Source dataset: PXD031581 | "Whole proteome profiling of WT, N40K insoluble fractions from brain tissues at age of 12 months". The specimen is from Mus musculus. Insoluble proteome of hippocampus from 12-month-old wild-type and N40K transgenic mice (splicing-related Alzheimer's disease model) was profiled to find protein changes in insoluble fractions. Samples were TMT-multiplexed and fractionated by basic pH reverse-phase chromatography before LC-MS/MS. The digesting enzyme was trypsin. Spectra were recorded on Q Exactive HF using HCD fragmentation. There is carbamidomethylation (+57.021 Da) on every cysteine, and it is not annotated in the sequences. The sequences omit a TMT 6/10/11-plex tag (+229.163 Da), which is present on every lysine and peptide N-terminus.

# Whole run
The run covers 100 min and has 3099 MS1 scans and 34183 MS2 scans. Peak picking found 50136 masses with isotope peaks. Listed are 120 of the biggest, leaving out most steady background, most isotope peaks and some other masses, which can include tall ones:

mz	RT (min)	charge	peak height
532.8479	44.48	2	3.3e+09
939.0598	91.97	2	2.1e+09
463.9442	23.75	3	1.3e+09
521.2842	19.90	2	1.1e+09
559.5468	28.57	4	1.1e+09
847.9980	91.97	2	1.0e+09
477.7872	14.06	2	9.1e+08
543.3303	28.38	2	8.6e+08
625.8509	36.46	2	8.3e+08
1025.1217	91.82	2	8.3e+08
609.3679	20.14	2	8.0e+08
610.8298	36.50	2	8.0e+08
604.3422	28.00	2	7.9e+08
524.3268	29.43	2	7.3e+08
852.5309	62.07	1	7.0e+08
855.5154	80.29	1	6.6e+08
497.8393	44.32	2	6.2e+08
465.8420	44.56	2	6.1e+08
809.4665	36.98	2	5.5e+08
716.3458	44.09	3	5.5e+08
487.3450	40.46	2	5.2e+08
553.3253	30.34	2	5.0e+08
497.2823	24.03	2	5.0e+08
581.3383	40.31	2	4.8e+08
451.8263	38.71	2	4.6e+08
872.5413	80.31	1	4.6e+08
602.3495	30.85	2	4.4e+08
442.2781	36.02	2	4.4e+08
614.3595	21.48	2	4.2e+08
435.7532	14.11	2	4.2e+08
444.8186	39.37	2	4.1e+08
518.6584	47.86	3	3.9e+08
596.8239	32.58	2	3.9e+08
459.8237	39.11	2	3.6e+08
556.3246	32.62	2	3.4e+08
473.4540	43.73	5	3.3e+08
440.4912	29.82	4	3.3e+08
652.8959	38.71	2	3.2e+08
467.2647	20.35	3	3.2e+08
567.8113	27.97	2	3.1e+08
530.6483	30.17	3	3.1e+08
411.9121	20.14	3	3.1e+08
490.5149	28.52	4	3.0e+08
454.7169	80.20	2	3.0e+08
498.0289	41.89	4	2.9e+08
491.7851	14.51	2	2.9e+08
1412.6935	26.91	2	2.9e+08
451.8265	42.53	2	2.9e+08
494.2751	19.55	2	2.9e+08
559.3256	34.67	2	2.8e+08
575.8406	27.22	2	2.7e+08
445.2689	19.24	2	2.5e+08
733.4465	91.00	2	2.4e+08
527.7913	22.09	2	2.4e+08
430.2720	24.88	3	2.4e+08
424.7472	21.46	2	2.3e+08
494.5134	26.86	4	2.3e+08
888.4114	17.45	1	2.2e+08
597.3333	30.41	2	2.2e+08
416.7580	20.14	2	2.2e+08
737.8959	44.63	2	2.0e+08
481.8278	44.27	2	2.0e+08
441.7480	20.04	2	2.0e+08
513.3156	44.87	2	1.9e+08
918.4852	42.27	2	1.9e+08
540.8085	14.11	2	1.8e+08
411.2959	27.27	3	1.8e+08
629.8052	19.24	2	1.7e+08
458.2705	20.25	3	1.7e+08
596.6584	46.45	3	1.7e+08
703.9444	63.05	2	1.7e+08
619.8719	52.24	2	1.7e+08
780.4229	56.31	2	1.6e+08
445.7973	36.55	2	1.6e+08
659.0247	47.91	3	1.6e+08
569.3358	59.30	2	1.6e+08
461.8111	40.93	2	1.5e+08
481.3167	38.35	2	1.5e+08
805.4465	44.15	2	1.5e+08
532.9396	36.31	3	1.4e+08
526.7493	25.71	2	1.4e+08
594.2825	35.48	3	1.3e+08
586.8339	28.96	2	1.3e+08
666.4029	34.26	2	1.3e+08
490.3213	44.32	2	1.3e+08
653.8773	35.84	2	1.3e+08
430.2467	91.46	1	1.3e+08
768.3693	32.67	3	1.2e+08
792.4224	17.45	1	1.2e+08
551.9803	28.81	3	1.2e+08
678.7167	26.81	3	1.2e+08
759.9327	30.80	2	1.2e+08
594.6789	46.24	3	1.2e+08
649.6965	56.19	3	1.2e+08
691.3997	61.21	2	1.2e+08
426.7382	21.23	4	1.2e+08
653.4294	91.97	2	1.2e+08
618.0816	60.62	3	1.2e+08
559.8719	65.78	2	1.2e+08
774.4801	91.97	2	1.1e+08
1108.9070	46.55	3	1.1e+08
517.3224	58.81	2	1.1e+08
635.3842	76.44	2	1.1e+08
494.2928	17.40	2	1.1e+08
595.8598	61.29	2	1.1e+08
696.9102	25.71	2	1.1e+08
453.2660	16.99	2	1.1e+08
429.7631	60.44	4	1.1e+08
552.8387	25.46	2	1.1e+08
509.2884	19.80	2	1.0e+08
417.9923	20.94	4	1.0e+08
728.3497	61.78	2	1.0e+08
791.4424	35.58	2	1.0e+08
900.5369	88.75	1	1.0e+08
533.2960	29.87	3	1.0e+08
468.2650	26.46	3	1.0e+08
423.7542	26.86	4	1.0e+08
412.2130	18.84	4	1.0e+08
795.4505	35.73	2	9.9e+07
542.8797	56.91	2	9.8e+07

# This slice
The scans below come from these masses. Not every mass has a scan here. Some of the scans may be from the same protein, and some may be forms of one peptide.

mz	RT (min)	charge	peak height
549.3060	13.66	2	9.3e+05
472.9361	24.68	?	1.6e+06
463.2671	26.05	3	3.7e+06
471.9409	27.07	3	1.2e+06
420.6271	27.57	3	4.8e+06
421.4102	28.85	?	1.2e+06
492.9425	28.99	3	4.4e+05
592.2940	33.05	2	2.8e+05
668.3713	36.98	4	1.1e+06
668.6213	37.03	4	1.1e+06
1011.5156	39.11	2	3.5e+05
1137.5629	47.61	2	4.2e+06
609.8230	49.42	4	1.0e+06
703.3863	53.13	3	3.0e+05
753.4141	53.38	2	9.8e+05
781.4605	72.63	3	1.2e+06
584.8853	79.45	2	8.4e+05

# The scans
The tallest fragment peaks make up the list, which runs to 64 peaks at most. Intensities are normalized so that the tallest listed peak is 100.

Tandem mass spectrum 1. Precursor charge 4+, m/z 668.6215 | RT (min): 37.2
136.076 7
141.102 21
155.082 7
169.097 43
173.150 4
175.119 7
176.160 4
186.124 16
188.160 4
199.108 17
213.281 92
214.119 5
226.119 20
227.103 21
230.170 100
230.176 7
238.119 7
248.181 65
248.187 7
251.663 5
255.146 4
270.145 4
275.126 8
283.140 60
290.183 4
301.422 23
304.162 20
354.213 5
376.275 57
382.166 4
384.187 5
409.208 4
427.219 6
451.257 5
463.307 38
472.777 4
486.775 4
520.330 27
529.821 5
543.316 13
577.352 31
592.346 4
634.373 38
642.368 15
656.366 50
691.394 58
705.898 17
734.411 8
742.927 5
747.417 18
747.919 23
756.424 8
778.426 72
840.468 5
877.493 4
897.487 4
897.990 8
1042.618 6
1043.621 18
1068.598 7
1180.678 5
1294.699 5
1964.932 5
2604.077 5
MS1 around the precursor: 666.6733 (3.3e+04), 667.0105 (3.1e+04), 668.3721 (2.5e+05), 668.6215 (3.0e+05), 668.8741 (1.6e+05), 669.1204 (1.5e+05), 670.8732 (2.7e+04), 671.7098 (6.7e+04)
Matched peaks:
- internal PA-CO, 141.102
- internal PA, 169.097
- internal NV-CO, 186.124
- internal TP, 199.108
- internal NV, 214.119
- internal PE, 227.103
- tag ion, 230.170
- y3-H2O++, 251.663
- internal TPA, 270.145
- internal PAN, 283.140
- y1, 376.275
- internal TPAN, 384.187
- internal PEVT, 427.219
- b5++, 451.257
- y2, 463.307
- b6++, 486.775
- y3, 520.330
- b7++, 543.316
- y4, 577.352
- y5, 634.373
- b9++, 656.366
- y6, 691.394
- b10++, 705.898
- b11-H2O++, 747.417
- b11-H2O++ iso1, 747.919
- b11++, 756.424
- y7, 778.426
- b13++, 840.468
- y8, 877.493
- b14++, 897.487
- b14++ iso1, 897.990
- b7-NH3, 1068.598
- b9-NH3, 1294.699
Proposed sequence: RRTEEALPEVTPANVSGGGGSK with an M+1 precursor
Confidence: secure, 98%
Protein: Contactin-4 (Cntn4, Q69Z26)

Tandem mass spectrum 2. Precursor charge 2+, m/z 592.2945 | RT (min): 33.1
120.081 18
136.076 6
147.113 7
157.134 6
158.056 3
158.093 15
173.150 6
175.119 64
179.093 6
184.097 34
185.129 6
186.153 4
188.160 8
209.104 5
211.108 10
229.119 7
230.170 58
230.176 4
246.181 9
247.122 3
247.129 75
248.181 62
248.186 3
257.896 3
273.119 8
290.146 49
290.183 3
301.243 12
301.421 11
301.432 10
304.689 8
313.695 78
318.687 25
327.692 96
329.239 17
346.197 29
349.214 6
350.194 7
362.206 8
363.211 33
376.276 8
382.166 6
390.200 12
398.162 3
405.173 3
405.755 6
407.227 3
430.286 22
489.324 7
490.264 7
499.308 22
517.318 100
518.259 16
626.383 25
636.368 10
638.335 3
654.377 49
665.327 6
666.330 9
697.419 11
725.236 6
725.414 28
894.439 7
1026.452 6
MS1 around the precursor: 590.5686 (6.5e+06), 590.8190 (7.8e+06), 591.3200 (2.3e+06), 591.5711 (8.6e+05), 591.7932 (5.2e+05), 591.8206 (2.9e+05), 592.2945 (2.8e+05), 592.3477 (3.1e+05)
Matched peaks:
- F immonium, 120.081
- y1-NH3, 158.093
- y1, 175.119
- tag ion, 230.170
- y2-NH3, 273.119
- y2, 290.146
- a1, 362.206
- b1, 390.200
- y3, 405.173
- a2, 490.264
- b2, 518.259
- b3, 665.327
- b3 iso1, 666.330
Proposed sequence: CQFLDDR with an M+1 precursor
Confidence: secure, 98%
Protein: E3 ubiquitin-protein ligase TTC3 (Ttc3, O88196)

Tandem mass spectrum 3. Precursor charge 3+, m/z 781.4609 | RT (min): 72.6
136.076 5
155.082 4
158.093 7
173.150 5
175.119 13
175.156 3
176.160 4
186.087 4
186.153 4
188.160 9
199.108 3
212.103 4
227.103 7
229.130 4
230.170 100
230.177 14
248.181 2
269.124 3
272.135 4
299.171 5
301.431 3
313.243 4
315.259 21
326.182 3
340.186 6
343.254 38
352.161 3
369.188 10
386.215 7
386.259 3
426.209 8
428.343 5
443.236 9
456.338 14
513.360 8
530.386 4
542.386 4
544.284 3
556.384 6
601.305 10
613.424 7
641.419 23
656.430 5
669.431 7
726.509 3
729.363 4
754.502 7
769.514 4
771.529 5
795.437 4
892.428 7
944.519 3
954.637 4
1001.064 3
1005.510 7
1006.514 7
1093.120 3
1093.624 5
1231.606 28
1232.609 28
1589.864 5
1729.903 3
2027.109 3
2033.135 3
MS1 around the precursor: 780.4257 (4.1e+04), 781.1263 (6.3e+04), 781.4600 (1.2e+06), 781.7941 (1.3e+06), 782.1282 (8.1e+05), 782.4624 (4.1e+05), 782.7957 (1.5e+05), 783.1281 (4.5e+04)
Matched peaks:
- Y immonium, 136.076
- internal GP, 155.082
- y1-NH3, 158.093
- y1, 175.119
- internal GQ, 186.087
- internal PE-CO, 199.108
- internal GPG, 212.103
- internal PE, 227.103
- tag ion, 230.170
- internal GPGG, 269.124
- y3-NH3, 272.135
- internal IGQ, 299.171
- a1, 315.259
- internal PEL, 340.186
- b1, 343.254
- y4-NH3, 369.188
- y4, 386.215
- y5-NH3, 426.209
- a2, 428.343
- y5, 443.236
- b2, 456.338
- b3, 513.360
- y6, 544.284
- b6++, 556.384
- y7, 601.305
- a4, 613.424
- b4, 641.419
- internal GQIK, 656.430
- b8++, 669.431
- a5, 726.509
- y8, 729.363
- b5, 754.502
- y9, 892.428
- y10, 1005.510
- y10 iso1, 1006.514
- y12, 1231.606
- y12 iso1, 1232.609
Proposed sequence: LIGQIKPELYQGTGPGGR
Confidence: secure, 99%
Protein: Synaptotagmin-3 (Syt3, O35681)

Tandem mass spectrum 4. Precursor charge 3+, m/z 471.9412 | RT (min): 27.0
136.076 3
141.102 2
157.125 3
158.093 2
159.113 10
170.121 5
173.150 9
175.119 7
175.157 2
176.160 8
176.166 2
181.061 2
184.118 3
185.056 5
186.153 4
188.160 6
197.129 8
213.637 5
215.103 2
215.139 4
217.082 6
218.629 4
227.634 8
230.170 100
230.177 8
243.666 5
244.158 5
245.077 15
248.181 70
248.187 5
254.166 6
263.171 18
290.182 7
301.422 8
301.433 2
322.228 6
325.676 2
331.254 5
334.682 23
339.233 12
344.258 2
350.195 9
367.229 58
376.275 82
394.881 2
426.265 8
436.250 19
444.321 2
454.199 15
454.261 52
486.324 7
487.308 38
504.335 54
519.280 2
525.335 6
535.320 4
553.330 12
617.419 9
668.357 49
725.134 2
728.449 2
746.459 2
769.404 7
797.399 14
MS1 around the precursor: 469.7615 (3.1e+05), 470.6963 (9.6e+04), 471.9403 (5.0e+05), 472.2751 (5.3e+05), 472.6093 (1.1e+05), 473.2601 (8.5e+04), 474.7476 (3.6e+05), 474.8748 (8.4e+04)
Matched peaks:
- b1++, 184.118
- internal VD, 215.103
- internal DE-CO, 217.082
- b2-H2O++, 218.629
- b2++, 227.634
- tag ion, 230.170
- y2-NH3++, 244.158
- internal DE, 245.077
- b4-H2O++, 325.676
- b4++, 334.682
- a1, 339.233
- b1, 367.229
- y1, 376.275
- a2, 426.265
- b2-H2O, 436.250
- b2, 454.261
- y2-H2O, 486.324
- y2-NH3, 487.308
- y2, 504.335
- a3, 525.335
- b3-H2O, 535.320
- b3, 553.330
- y3, 617.419
- b4, 668.357
- y4-H2O, 728.449
- y4, 746.459
- a5, 769.404
- b5, 797.399
Proposed sequence: HSVDELQK
Confidence: secure, 99%
Protein: Shootin-1 (Shtn1, Q8K2Q9)

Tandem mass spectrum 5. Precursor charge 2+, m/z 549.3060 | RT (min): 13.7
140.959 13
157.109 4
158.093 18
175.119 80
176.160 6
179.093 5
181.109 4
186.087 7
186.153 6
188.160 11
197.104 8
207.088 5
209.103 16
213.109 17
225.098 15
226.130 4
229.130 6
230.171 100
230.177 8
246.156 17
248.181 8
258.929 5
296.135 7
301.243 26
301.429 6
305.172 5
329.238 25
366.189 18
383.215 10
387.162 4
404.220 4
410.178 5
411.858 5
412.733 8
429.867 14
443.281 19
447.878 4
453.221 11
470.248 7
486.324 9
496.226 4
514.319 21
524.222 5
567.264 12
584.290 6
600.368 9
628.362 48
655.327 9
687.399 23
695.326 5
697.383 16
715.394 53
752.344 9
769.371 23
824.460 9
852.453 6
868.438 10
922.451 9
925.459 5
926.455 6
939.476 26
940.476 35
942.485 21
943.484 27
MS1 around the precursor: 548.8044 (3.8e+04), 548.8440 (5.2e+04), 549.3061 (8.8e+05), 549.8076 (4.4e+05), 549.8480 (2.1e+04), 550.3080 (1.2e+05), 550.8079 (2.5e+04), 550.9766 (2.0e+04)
Matched peaks:
- y1-H2O, 157.109
- y1-NH3, 158.093
- y1, 175.119
- internal HA-CO, 181.109
- internal NA, 186.087
- internal SH-CO, 197.104
- internal SH-H2O, 207.088
- internal HA, 209.103
- internal SH, 225.098
- y2-NH3, 229.130
- tag ion, 230.171
- y2, 246.156
- internal SHA, 296.135
- a1, 301.243
- b1, 329.238
- y3-NH3, 366.189
- y3, 383.215
- internal NANS, 387.162
- internal ANSH, 410.178
- b2, 443.281
- y4-NH3, 453.221
- y4, 470.248
- a3, 486.324
- b3, 514.319
- y5-NH3, 567.264
- y5, 584.290
- a4, 600.368
- b4, 628.362
- y6, 655.327
- a5, 687.399
- b5-H2O, 697.383
- b5, 715.394
- y7-NH3, 752.344
- y7, 769.371
- a6, 824.460
- b6, 852.453
Proposed sequence: VNANSHAR
Confidence: secure, 99%
Protein: V-set and transmembrane domain-containing protein 2A (Vstm2a, Q8R0A6)

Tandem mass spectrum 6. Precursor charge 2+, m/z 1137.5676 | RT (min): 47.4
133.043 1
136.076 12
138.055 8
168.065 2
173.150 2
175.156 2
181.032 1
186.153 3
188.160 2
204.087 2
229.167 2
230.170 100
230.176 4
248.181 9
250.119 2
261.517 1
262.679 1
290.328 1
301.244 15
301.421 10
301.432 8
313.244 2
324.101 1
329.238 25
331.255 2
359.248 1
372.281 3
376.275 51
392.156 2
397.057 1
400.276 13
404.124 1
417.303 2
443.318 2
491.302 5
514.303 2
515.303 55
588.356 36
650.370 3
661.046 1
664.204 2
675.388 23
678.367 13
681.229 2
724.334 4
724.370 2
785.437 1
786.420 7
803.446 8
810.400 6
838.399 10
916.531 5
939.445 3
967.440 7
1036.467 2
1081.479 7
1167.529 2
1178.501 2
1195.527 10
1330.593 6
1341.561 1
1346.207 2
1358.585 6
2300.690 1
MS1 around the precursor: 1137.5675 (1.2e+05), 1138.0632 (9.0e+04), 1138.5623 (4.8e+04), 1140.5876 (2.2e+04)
Matched peaks:
- C(cam) immonium, 133.043
- Y immonium, 136.076
- tag ion, 230.170
- a1, 301.244
- internal YC, 324.101
- b1, 329.238
- y1-NH3, 359.248
- a2, 372.281
- y1, 376.275
- internal NNY, 392.156
- b2, 400.276
- internal CEN, 404.124
- y2, 491.302
- b3, 515.303
- y3, 588.356
- a4, 650.370
- y4, 675.388
- b4, 678.367
- y5-H2O, 785.437
- y5-NH3, 786.420
- y5, 803.446
- a5, 810.400
- b5, 838.399
- y6, 916.531
- a6, 939.445
- b6, 967.440
- b7, 1081.479
- a8, 1167.529
- b8-NH3, 1178.501
- b8, 1195.527
- a9, 1330.593
- b9-NH3, 1341.561
- b9, 1358.585
Proposed sequence: VADYCENNYIQSPDK
Confidence: secure, 99%
Protein: Abl interactor 2 (Abi2, P62484)

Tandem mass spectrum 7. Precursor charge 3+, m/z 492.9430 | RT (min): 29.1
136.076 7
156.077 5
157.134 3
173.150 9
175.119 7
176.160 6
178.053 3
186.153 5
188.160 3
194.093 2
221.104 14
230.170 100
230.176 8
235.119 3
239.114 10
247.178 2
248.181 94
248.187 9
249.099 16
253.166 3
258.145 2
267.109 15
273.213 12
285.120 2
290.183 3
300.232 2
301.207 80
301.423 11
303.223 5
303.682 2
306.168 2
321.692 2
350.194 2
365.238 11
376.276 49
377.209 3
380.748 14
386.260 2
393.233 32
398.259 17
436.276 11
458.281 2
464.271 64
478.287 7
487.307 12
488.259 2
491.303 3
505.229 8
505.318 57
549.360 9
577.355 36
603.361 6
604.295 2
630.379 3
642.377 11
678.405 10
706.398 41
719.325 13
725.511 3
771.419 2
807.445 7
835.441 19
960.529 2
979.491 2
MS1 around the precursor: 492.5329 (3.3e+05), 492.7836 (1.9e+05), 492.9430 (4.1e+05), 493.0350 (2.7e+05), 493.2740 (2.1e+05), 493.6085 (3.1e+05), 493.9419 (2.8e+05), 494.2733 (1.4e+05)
Matched peaks:
- Y immonium, 136.076
- tag ion, 230.170
- internal EH-CO, 239.114
- internal EH-H2O, 249.099
- y2++, 253.166
- internal EH, 267.109
- y3++, 321.692
- a1, 365.238
- y1, 376.276
- y4-H2O++, 377.209
- b1, 393.233
- a2, 436.276
- b2, 464.271
- y2-H2O, 487.307
- y2, 505.318
- a3, 549.360
- b3, 577.355
- y3, 642.377
- a4, 678.405
- b4, 706.398
- y4, 771.419
- a5, 807.445
- b5, 835.441
Proposed sequence: YALEEHEK
Confidence: secure, 99%
Protein: Protein unc-13 homolog B (Unc13b, Q9Z1N9) (or a close relative)

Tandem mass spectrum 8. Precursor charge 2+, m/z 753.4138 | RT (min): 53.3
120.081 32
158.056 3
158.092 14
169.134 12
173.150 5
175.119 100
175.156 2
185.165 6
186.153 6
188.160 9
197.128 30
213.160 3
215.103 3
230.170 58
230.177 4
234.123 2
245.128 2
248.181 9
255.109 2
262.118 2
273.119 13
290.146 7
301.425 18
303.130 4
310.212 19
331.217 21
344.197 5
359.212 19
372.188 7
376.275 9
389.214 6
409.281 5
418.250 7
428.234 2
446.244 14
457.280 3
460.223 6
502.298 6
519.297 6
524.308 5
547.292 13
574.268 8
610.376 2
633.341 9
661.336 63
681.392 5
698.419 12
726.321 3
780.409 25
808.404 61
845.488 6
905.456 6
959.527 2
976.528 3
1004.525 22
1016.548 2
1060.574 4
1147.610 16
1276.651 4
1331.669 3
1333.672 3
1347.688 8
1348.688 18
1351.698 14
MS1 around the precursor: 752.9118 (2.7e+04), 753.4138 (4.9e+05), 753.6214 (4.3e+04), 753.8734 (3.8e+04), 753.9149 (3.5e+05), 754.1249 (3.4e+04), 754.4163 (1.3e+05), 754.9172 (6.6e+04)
Matched peaks:
- F immonium, 120.081
- y1-NH3, 158.092
- internal PV-CO, 169.134
- y1, 175.119
- internal VI-CO, 185.165
- internal PV, 197.128
- internal VI, 213.160
- internal VD, 215.103
- tag ion, 230.170
- internal NF-CO, 234.123
- internal FP, 245.128
- internal NF, 262.118
- y2-NH3, 273.119
- y2, 290.146
- internal STN, 303.130
- internal PVI, 310.212
- a1, 331.217
- internal FPV, 344.197
- b1, 359.212
- y3-NH3, 372.188
- y3, 389.214
- internal PVIV, 409.281
- a2, 418.250
- b2-H2O, 428.234
- b2, 446.244
- internal FPVI, 457.280
- y4, 502.298
- a3, 519.297
- internal PVIVD, 524.308
- b3, 547.292
- a4, 633.341
- b4, 661.336
- y6-NH3, 681.392
- y6, 698.419
- a5, 780.409
- b5, 808.404
- y7, 845.488
- b6, 905.456
- y8, 959.527
- a7, 976.528
- b7, 1004.525
- y9, 1060.574
- y10, 1147.610
Proposed sequence: ESTNFPVIVDR
Confidence: secure, 99%
Protein: UMP-CMP kinase 2, mitochondrial (Cmpk2, Q3U5Q7)

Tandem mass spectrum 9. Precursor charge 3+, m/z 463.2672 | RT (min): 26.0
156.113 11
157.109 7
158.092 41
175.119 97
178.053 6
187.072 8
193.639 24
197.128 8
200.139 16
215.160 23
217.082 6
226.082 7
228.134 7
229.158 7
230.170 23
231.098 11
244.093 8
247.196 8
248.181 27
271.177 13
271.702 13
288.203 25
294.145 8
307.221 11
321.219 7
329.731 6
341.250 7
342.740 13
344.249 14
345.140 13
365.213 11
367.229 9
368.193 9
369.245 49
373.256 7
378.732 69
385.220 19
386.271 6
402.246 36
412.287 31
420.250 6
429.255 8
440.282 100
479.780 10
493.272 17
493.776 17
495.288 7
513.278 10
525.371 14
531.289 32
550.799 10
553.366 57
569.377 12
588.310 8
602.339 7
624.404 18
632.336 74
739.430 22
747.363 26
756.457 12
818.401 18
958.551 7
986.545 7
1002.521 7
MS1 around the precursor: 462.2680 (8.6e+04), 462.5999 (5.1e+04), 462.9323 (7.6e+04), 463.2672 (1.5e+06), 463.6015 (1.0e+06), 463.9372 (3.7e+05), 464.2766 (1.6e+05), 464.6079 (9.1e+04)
Matched peaks:
- y1-H2O, 157.109
- y1-NH3, 158.092
- y1, 175.119
- internal AD, 187.072
- b1++, 193.639
- internal NL-CO, 200.139
- internal DT, 217.082
- internal EN-H2O, 226.082
- internal NL, 228.134
- b2++, 229.158
- tag ion, 230.170
- internal TE, 231.098
- internal EN, 244.093
- y2-NH3, 271.177
- y2, 288.203
- b4++, 321.219
- internal TEN, 345.140
- b5++, 378.732
- y3-NH3, 385.220
- b1, 386.271
- y3, 402.246
- b6-H2O++, 420.250
- b6++, 429.255
- b2-NH3, 440.282
- b7++, 493.776
- y4-H2O, 513.278
- y4, 531.289
- b8++, 550.799
- b3-NH3, 553.366
- b4-NH3, 624.404
- y5, 632.336
- b5-NH3, 739.430
- y6, 747.363
- b5, 756.457
- y7, 818.401
- a7, 958.551
- b7, 986.545
- y9, 1002.521
Proposed sequence: RALADTENLR
Confidence: secure, 99%
Protein: GrpE protein homolog 1, mitochondrial (Grpel1, Q99LP6)

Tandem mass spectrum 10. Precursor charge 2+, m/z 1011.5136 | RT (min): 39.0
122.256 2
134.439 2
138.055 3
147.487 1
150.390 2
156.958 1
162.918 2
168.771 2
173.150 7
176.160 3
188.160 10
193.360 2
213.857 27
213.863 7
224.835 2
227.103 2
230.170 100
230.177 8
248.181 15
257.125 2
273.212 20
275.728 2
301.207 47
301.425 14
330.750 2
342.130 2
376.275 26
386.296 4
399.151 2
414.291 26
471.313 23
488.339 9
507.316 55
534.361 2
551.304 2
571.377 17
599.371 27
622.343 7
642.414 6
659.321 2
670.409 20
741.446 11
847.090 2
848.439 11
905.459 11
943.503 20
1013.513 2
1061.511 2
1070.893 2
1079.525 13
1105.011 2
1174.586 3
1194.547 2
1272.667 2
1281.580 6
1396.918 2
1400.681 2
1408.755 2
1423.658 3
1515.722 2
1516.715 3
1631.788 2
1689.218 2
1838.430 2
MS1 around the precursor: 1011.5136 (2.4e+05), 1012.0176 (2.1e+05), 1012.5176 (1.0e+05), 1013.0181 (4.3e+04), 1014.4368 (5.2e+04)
Matched peaks:
- internal PE, 227.103
- tag ion, 230.170
- internal GQA, 257.125
- a1, 273.212
- b1, 301.207
- internal PED, 342.130
- y1, 376.275
- a2, 386.296
- internal GPED, 399.151
- b2, 414.291
- b3, 471.313
- y2, 507.316
- a4, 571.377
- b4, 599.371
- y3, 622.343
- a5, 642.414
- b5, 670.409
- b6, 741.446
- y5, 848.439
- y6, 905.459
- b8, 943.503
- b9-NH3, 1013.513
- y8-H2O, 1061.511
- y8, 1079.525
- b11, 1174.586
- y9, 1194.547
- y10, 1281.580
- b13, 1400.681
- y12, 1423.658
- b14, 1515.722
- b14 iso1, 1516.715
Proposed sequence: ALGQAASDSSGPEDMK
Confidence: secure, 99%
Protein: BOS complex subunit NOMO1 (Nomo1, Q6GQT9)

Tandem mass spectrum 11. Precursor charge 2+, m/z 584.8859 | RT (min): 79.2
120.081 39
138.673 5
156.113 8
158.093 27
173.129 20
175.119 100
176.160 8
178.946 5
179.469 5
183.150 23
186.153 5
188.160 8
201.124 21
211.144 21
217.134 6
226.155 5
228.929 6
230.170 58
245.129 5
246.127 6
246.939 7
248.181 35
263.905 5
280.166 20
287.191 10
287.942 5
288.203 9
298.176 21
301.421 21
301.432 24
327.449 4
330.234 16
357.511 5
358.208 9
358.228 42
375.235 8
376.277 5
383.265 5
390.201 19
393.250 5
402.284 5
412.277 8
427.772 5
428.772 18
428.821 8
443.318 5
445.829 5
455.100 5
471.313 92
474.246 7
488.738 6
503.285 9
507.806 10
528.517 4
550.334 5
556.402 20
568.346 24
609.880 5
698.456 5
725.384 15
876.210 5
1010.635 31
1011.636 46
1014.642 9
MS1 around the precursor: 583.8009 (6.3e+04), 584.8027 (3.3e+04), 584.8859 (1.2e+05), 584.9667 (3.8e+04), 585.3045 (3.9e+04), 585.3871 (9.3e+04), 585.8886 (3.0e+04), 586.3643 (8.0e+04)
Matched peaks:
- y1-NH3, 158.093
- y1, 175.119
- tag ion, 230.170
- internal PLS-H2O, 280.166
- b1, 287.191
- y2, 288.203
- internal PLS, 298.176
- a2, 330.234
- y3-NH3, 358.208
- b2, 358.228
- y3, 375.235
- a3, 443.318
- b3, 471.313
- y5-NH3, 568.346
- y6, 698.456
Proposed sequence: GALLPLSLR
Confidence: secure, 98%
Protein: Exocyst complex component 2 (Exoc2, Q9D4H1)

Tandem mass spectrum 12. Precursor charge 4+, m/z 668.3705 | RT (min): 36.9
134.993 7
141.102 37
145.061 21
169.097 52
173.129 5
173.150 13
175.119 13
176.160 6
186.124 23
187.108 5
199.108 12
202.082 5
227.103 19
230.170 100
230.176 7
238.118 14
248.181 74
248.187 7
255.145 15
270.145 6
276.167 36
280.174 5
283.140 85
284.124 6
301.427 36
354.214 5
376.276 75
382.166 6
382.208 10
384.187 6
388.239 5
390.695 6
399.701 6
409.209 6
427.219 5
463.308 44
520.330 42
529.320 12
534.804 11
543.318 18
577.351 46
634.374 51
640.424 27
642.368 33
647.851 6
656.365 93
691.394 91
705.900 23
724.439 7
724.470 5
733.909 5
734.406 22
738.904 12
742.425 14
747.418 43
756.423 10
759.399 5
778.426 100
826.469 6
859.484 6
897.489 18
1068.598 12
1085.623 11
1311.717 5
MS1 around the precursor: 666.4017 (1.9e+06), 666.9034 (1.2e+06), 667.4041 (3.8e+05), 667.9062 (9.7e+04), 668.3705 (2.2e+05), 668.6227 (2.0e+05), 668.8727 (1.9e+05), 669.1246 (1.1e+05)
Matched peaks:
- internal PA-CO, 141.102
- internal SG, 145.061
- internal PA, 169.097
- internal VS, 187.108
- internal TP, 199.108
- internal SGG, 202.082
- internal PE, 227.103
- tag ion, 230.170
- internal TPA, 270.145
- y4-H2O++, 280.174
- internal PAN, 283.140
- y1, 376.276
- internal PANV, 382.208
- internal TPAN, 384.187
- internal PEVT, 427.219
- y2, 463.308
- y3, 520.330
- b7-NH3++, 534.804
- b7++, 543.318
- y4, 577.351
- y5, 634.374
- b9-NH3++, 647.851
- b9++, 656.365
- y6, 691.394
- b10++, 705.900
- b11-H2O++, 747.418
- b11++, 756.423
- y7, 778.426
- y8-H2O, 859.484
- b14++, 897.489
- b7-NH3, 1068.598
- b7, 1085.623
- b9, 1311.717
Proposed sequence: RRTEEALPEVTPANVSGGGGSK
Confidence: secure, 99%
Protein: Contactin-4 (Cntn4, Q69Z26)

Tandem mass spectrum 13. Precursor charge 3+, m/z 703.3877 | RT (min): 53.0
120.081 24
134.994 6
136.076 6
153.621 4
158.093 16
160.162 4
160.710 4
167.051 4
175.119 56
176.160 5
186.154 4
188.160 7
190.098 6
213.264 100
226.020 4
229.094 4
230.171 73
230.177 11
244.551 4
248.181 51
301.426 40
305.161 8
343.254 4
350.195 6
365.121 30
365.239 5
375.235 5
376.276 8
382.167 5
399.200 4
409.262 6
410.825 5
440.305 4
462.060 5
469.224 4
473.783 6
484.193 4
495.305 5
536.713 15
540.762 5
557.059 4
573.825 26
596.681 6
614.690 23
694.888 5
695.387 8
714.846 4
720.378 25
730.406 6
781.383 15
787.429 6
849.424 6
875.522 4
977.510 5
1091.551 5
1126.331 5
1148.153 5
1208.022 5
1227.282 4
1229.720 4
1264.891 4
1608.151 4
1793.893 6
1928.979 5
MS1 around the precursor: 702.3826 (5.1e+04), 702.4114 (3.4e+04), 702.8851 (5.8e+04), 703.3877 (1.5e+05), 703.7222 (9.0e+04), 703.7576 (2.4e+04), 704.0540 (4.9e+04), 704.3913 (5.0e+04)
Matched peaks:
- F immonium, 120.081
- y1-NH3, 158.093
- y1, 175.119
- tag ion, 230.171
- y2-NH3, 305.161
- internal ANNV, 399.200
- b3++, 409.262
- b4++, 473.783
- b6++, 573.825
- b8++, 694.888
- b8++ iso1, 695.387
- y6, 720.378
- b9++, 730.406
- b10++, 787.429
- y7, 849.424
- y9, 1091.551
Proposed sequence: TKEEAELEANNVFR
Confidence: secure, 99%
Protein: UMP-CMP kinase 2, mitochondrial (Cmpk2, Q3U5Q7)

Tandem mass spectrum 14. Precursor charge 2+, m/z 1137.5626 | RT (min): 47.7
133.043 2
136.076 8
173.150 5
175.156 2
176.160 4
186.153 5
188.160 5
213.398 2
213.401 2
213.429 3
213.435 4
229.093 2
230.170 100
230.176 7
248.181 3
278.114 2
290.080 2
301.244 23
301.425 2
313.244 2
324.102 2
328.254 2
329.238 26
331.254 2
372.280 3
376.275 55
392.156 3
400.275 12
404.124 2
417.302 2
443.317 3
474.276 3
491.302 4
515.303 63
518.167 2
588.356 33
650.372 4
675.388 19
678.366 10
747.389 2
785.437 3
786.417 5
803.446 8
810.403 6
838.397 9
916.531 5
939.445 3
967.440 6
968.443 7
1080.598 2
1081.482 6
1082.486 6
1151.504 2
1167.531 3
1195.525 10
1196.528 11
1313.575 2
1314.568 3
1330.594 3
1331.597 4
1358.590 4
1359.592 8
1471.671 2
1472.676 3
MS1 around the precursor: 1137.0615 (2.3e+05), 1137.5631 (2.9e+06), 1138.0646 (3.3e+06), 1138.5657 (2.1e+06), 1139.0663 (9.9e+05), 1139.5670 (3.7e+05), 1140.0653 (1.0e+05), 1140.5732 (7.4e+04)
The same precursor as scan 6 and at about the same time. Recurring here: scan 6's b8, b9, y1, y2, y3, y4, y5 and y6.
Matched peaks:
- C(cam) immonium, 133.043
- Y immonium, 136.076
- internal NN, 229.093
- tag ion, 230.170
- internal NY, 278.114
- internal CE, 290.080
- a1, 301.244
- internal YC, 324.102
- b1, 329.238
- a2, 372.280
- y1, 376.275
- internal NNY, 392.156
- b2, 400.275
- internal CEN, 404.124
- y2-NH3, 474.276
- y2, 491.302
- b3, 515.303
- internal CENN, 518.167
- y3, 588.356
- a4, 650.372
- y4, 675.388
- b4, 678.366
- y5-H2O, 785.437
- y5-NH3, 786.417
- y5, 803.446
- a5, 810.403
- b5, 838.397
- y6, 916.531
- a6, 939.445
- b6, 967.440
- b6 iso1, 968.443
- b7, 1081.482
- b7 iso1, 1082.486
- a8, 1167.531
- b8, 1195.525
- b8 iso1, 1196.528
- a9, 1330.594
- a9 iso1, 1331.597
- b9, 1358.590
- b10, 1471.671
Proposed sequence: VADYCENNYIQSPDK
Confidence: secure, 99%
Protein: Abl interactor 2 (Abi2, P62484)

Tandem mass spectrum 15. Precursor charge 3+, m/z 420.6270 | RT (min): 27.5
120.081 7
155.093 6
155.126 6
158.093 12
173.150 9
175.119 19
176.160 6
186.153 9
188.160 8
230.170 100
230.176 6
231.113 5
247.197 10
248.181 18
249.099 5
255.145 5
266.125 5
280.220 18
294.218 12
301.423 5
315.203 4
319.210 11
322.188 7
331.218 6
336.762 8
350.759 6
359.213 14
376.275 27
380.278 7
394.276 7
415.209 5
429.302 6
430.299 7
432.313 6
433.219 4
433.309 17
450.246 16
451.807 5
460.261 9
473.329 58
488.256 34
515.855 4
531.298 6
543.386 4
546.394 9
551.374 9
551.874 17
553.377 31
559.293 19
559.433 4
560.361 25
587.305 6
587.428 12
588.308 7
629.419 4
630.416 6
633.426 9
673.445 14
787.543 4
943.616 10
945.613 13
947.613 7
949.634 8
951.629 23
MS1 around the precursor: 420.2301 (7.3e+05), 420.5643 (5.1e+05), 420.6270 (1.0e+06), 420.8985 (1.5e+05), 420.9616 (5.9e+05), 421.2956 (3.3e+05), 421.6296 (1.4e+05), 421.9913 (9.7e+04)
Matched peaks: nothing assigned
Proposed sequence: unidentified

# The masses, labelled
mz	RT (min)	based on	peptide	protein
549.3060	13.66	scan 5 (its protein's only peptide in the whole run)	VNANSHAR	Vstm2a (rests on one peptide)
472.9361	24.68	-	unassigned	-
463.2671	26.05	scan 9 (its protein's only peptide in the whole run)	RALADTENLR	Grpel1 (rests on one peptide)
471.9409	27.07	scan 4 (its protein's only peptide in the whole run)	HSVDELQK	Shtn1 (rests on one peptide)
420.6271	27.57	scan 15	unassigned	-
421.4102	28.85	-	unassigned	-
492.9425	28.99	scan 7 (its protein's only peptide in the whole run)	YALEEHEK	Unc13b (or a close relative) (rests on one peptide)
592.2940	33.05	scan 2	CQFLDDR with an M+1 precursor	Ttc3
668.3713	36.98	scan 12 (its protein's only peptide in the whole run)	RRTEEALPEVTPANVSGGGGSK	Cntn4 (rests on one peptide)
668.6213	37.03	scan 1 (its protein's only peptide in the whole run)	RRTEEALPEVTPANVSGGGGSK with an M+1 precursor	Cntn4 (rests on one peptide)
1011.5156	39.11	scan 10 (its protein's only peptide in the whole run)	ALGQAASDSSGPEDMK	Nomo1 (rests on one peptide)
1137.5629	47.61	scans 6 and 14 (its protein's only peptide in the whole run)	VADYCENNYIQSPDK	Abi2 (rests on one peptide)
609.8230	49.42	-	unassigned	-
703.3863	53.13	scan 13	TKEEAELEANNVFR	Cmpk2
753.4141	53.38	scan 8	ESTNFPVIVDR	Cmpk2
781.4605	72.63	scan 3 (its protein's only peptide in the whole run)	LIGQIKPELYQGTGPGGR	Syt3 (rests on one peptide)
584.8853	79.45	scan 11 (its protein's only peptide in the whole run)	GALLPLSLR	Exoc2 (rests on one peptide)

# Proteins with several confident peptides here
- Scans 8 and 13: 2 peptides of UMP-CMP kinase 2, mitochondrial (Cmpk2, Q3U5Q7). These scans cover residues 321-331 and 394-407 of its 447 residues.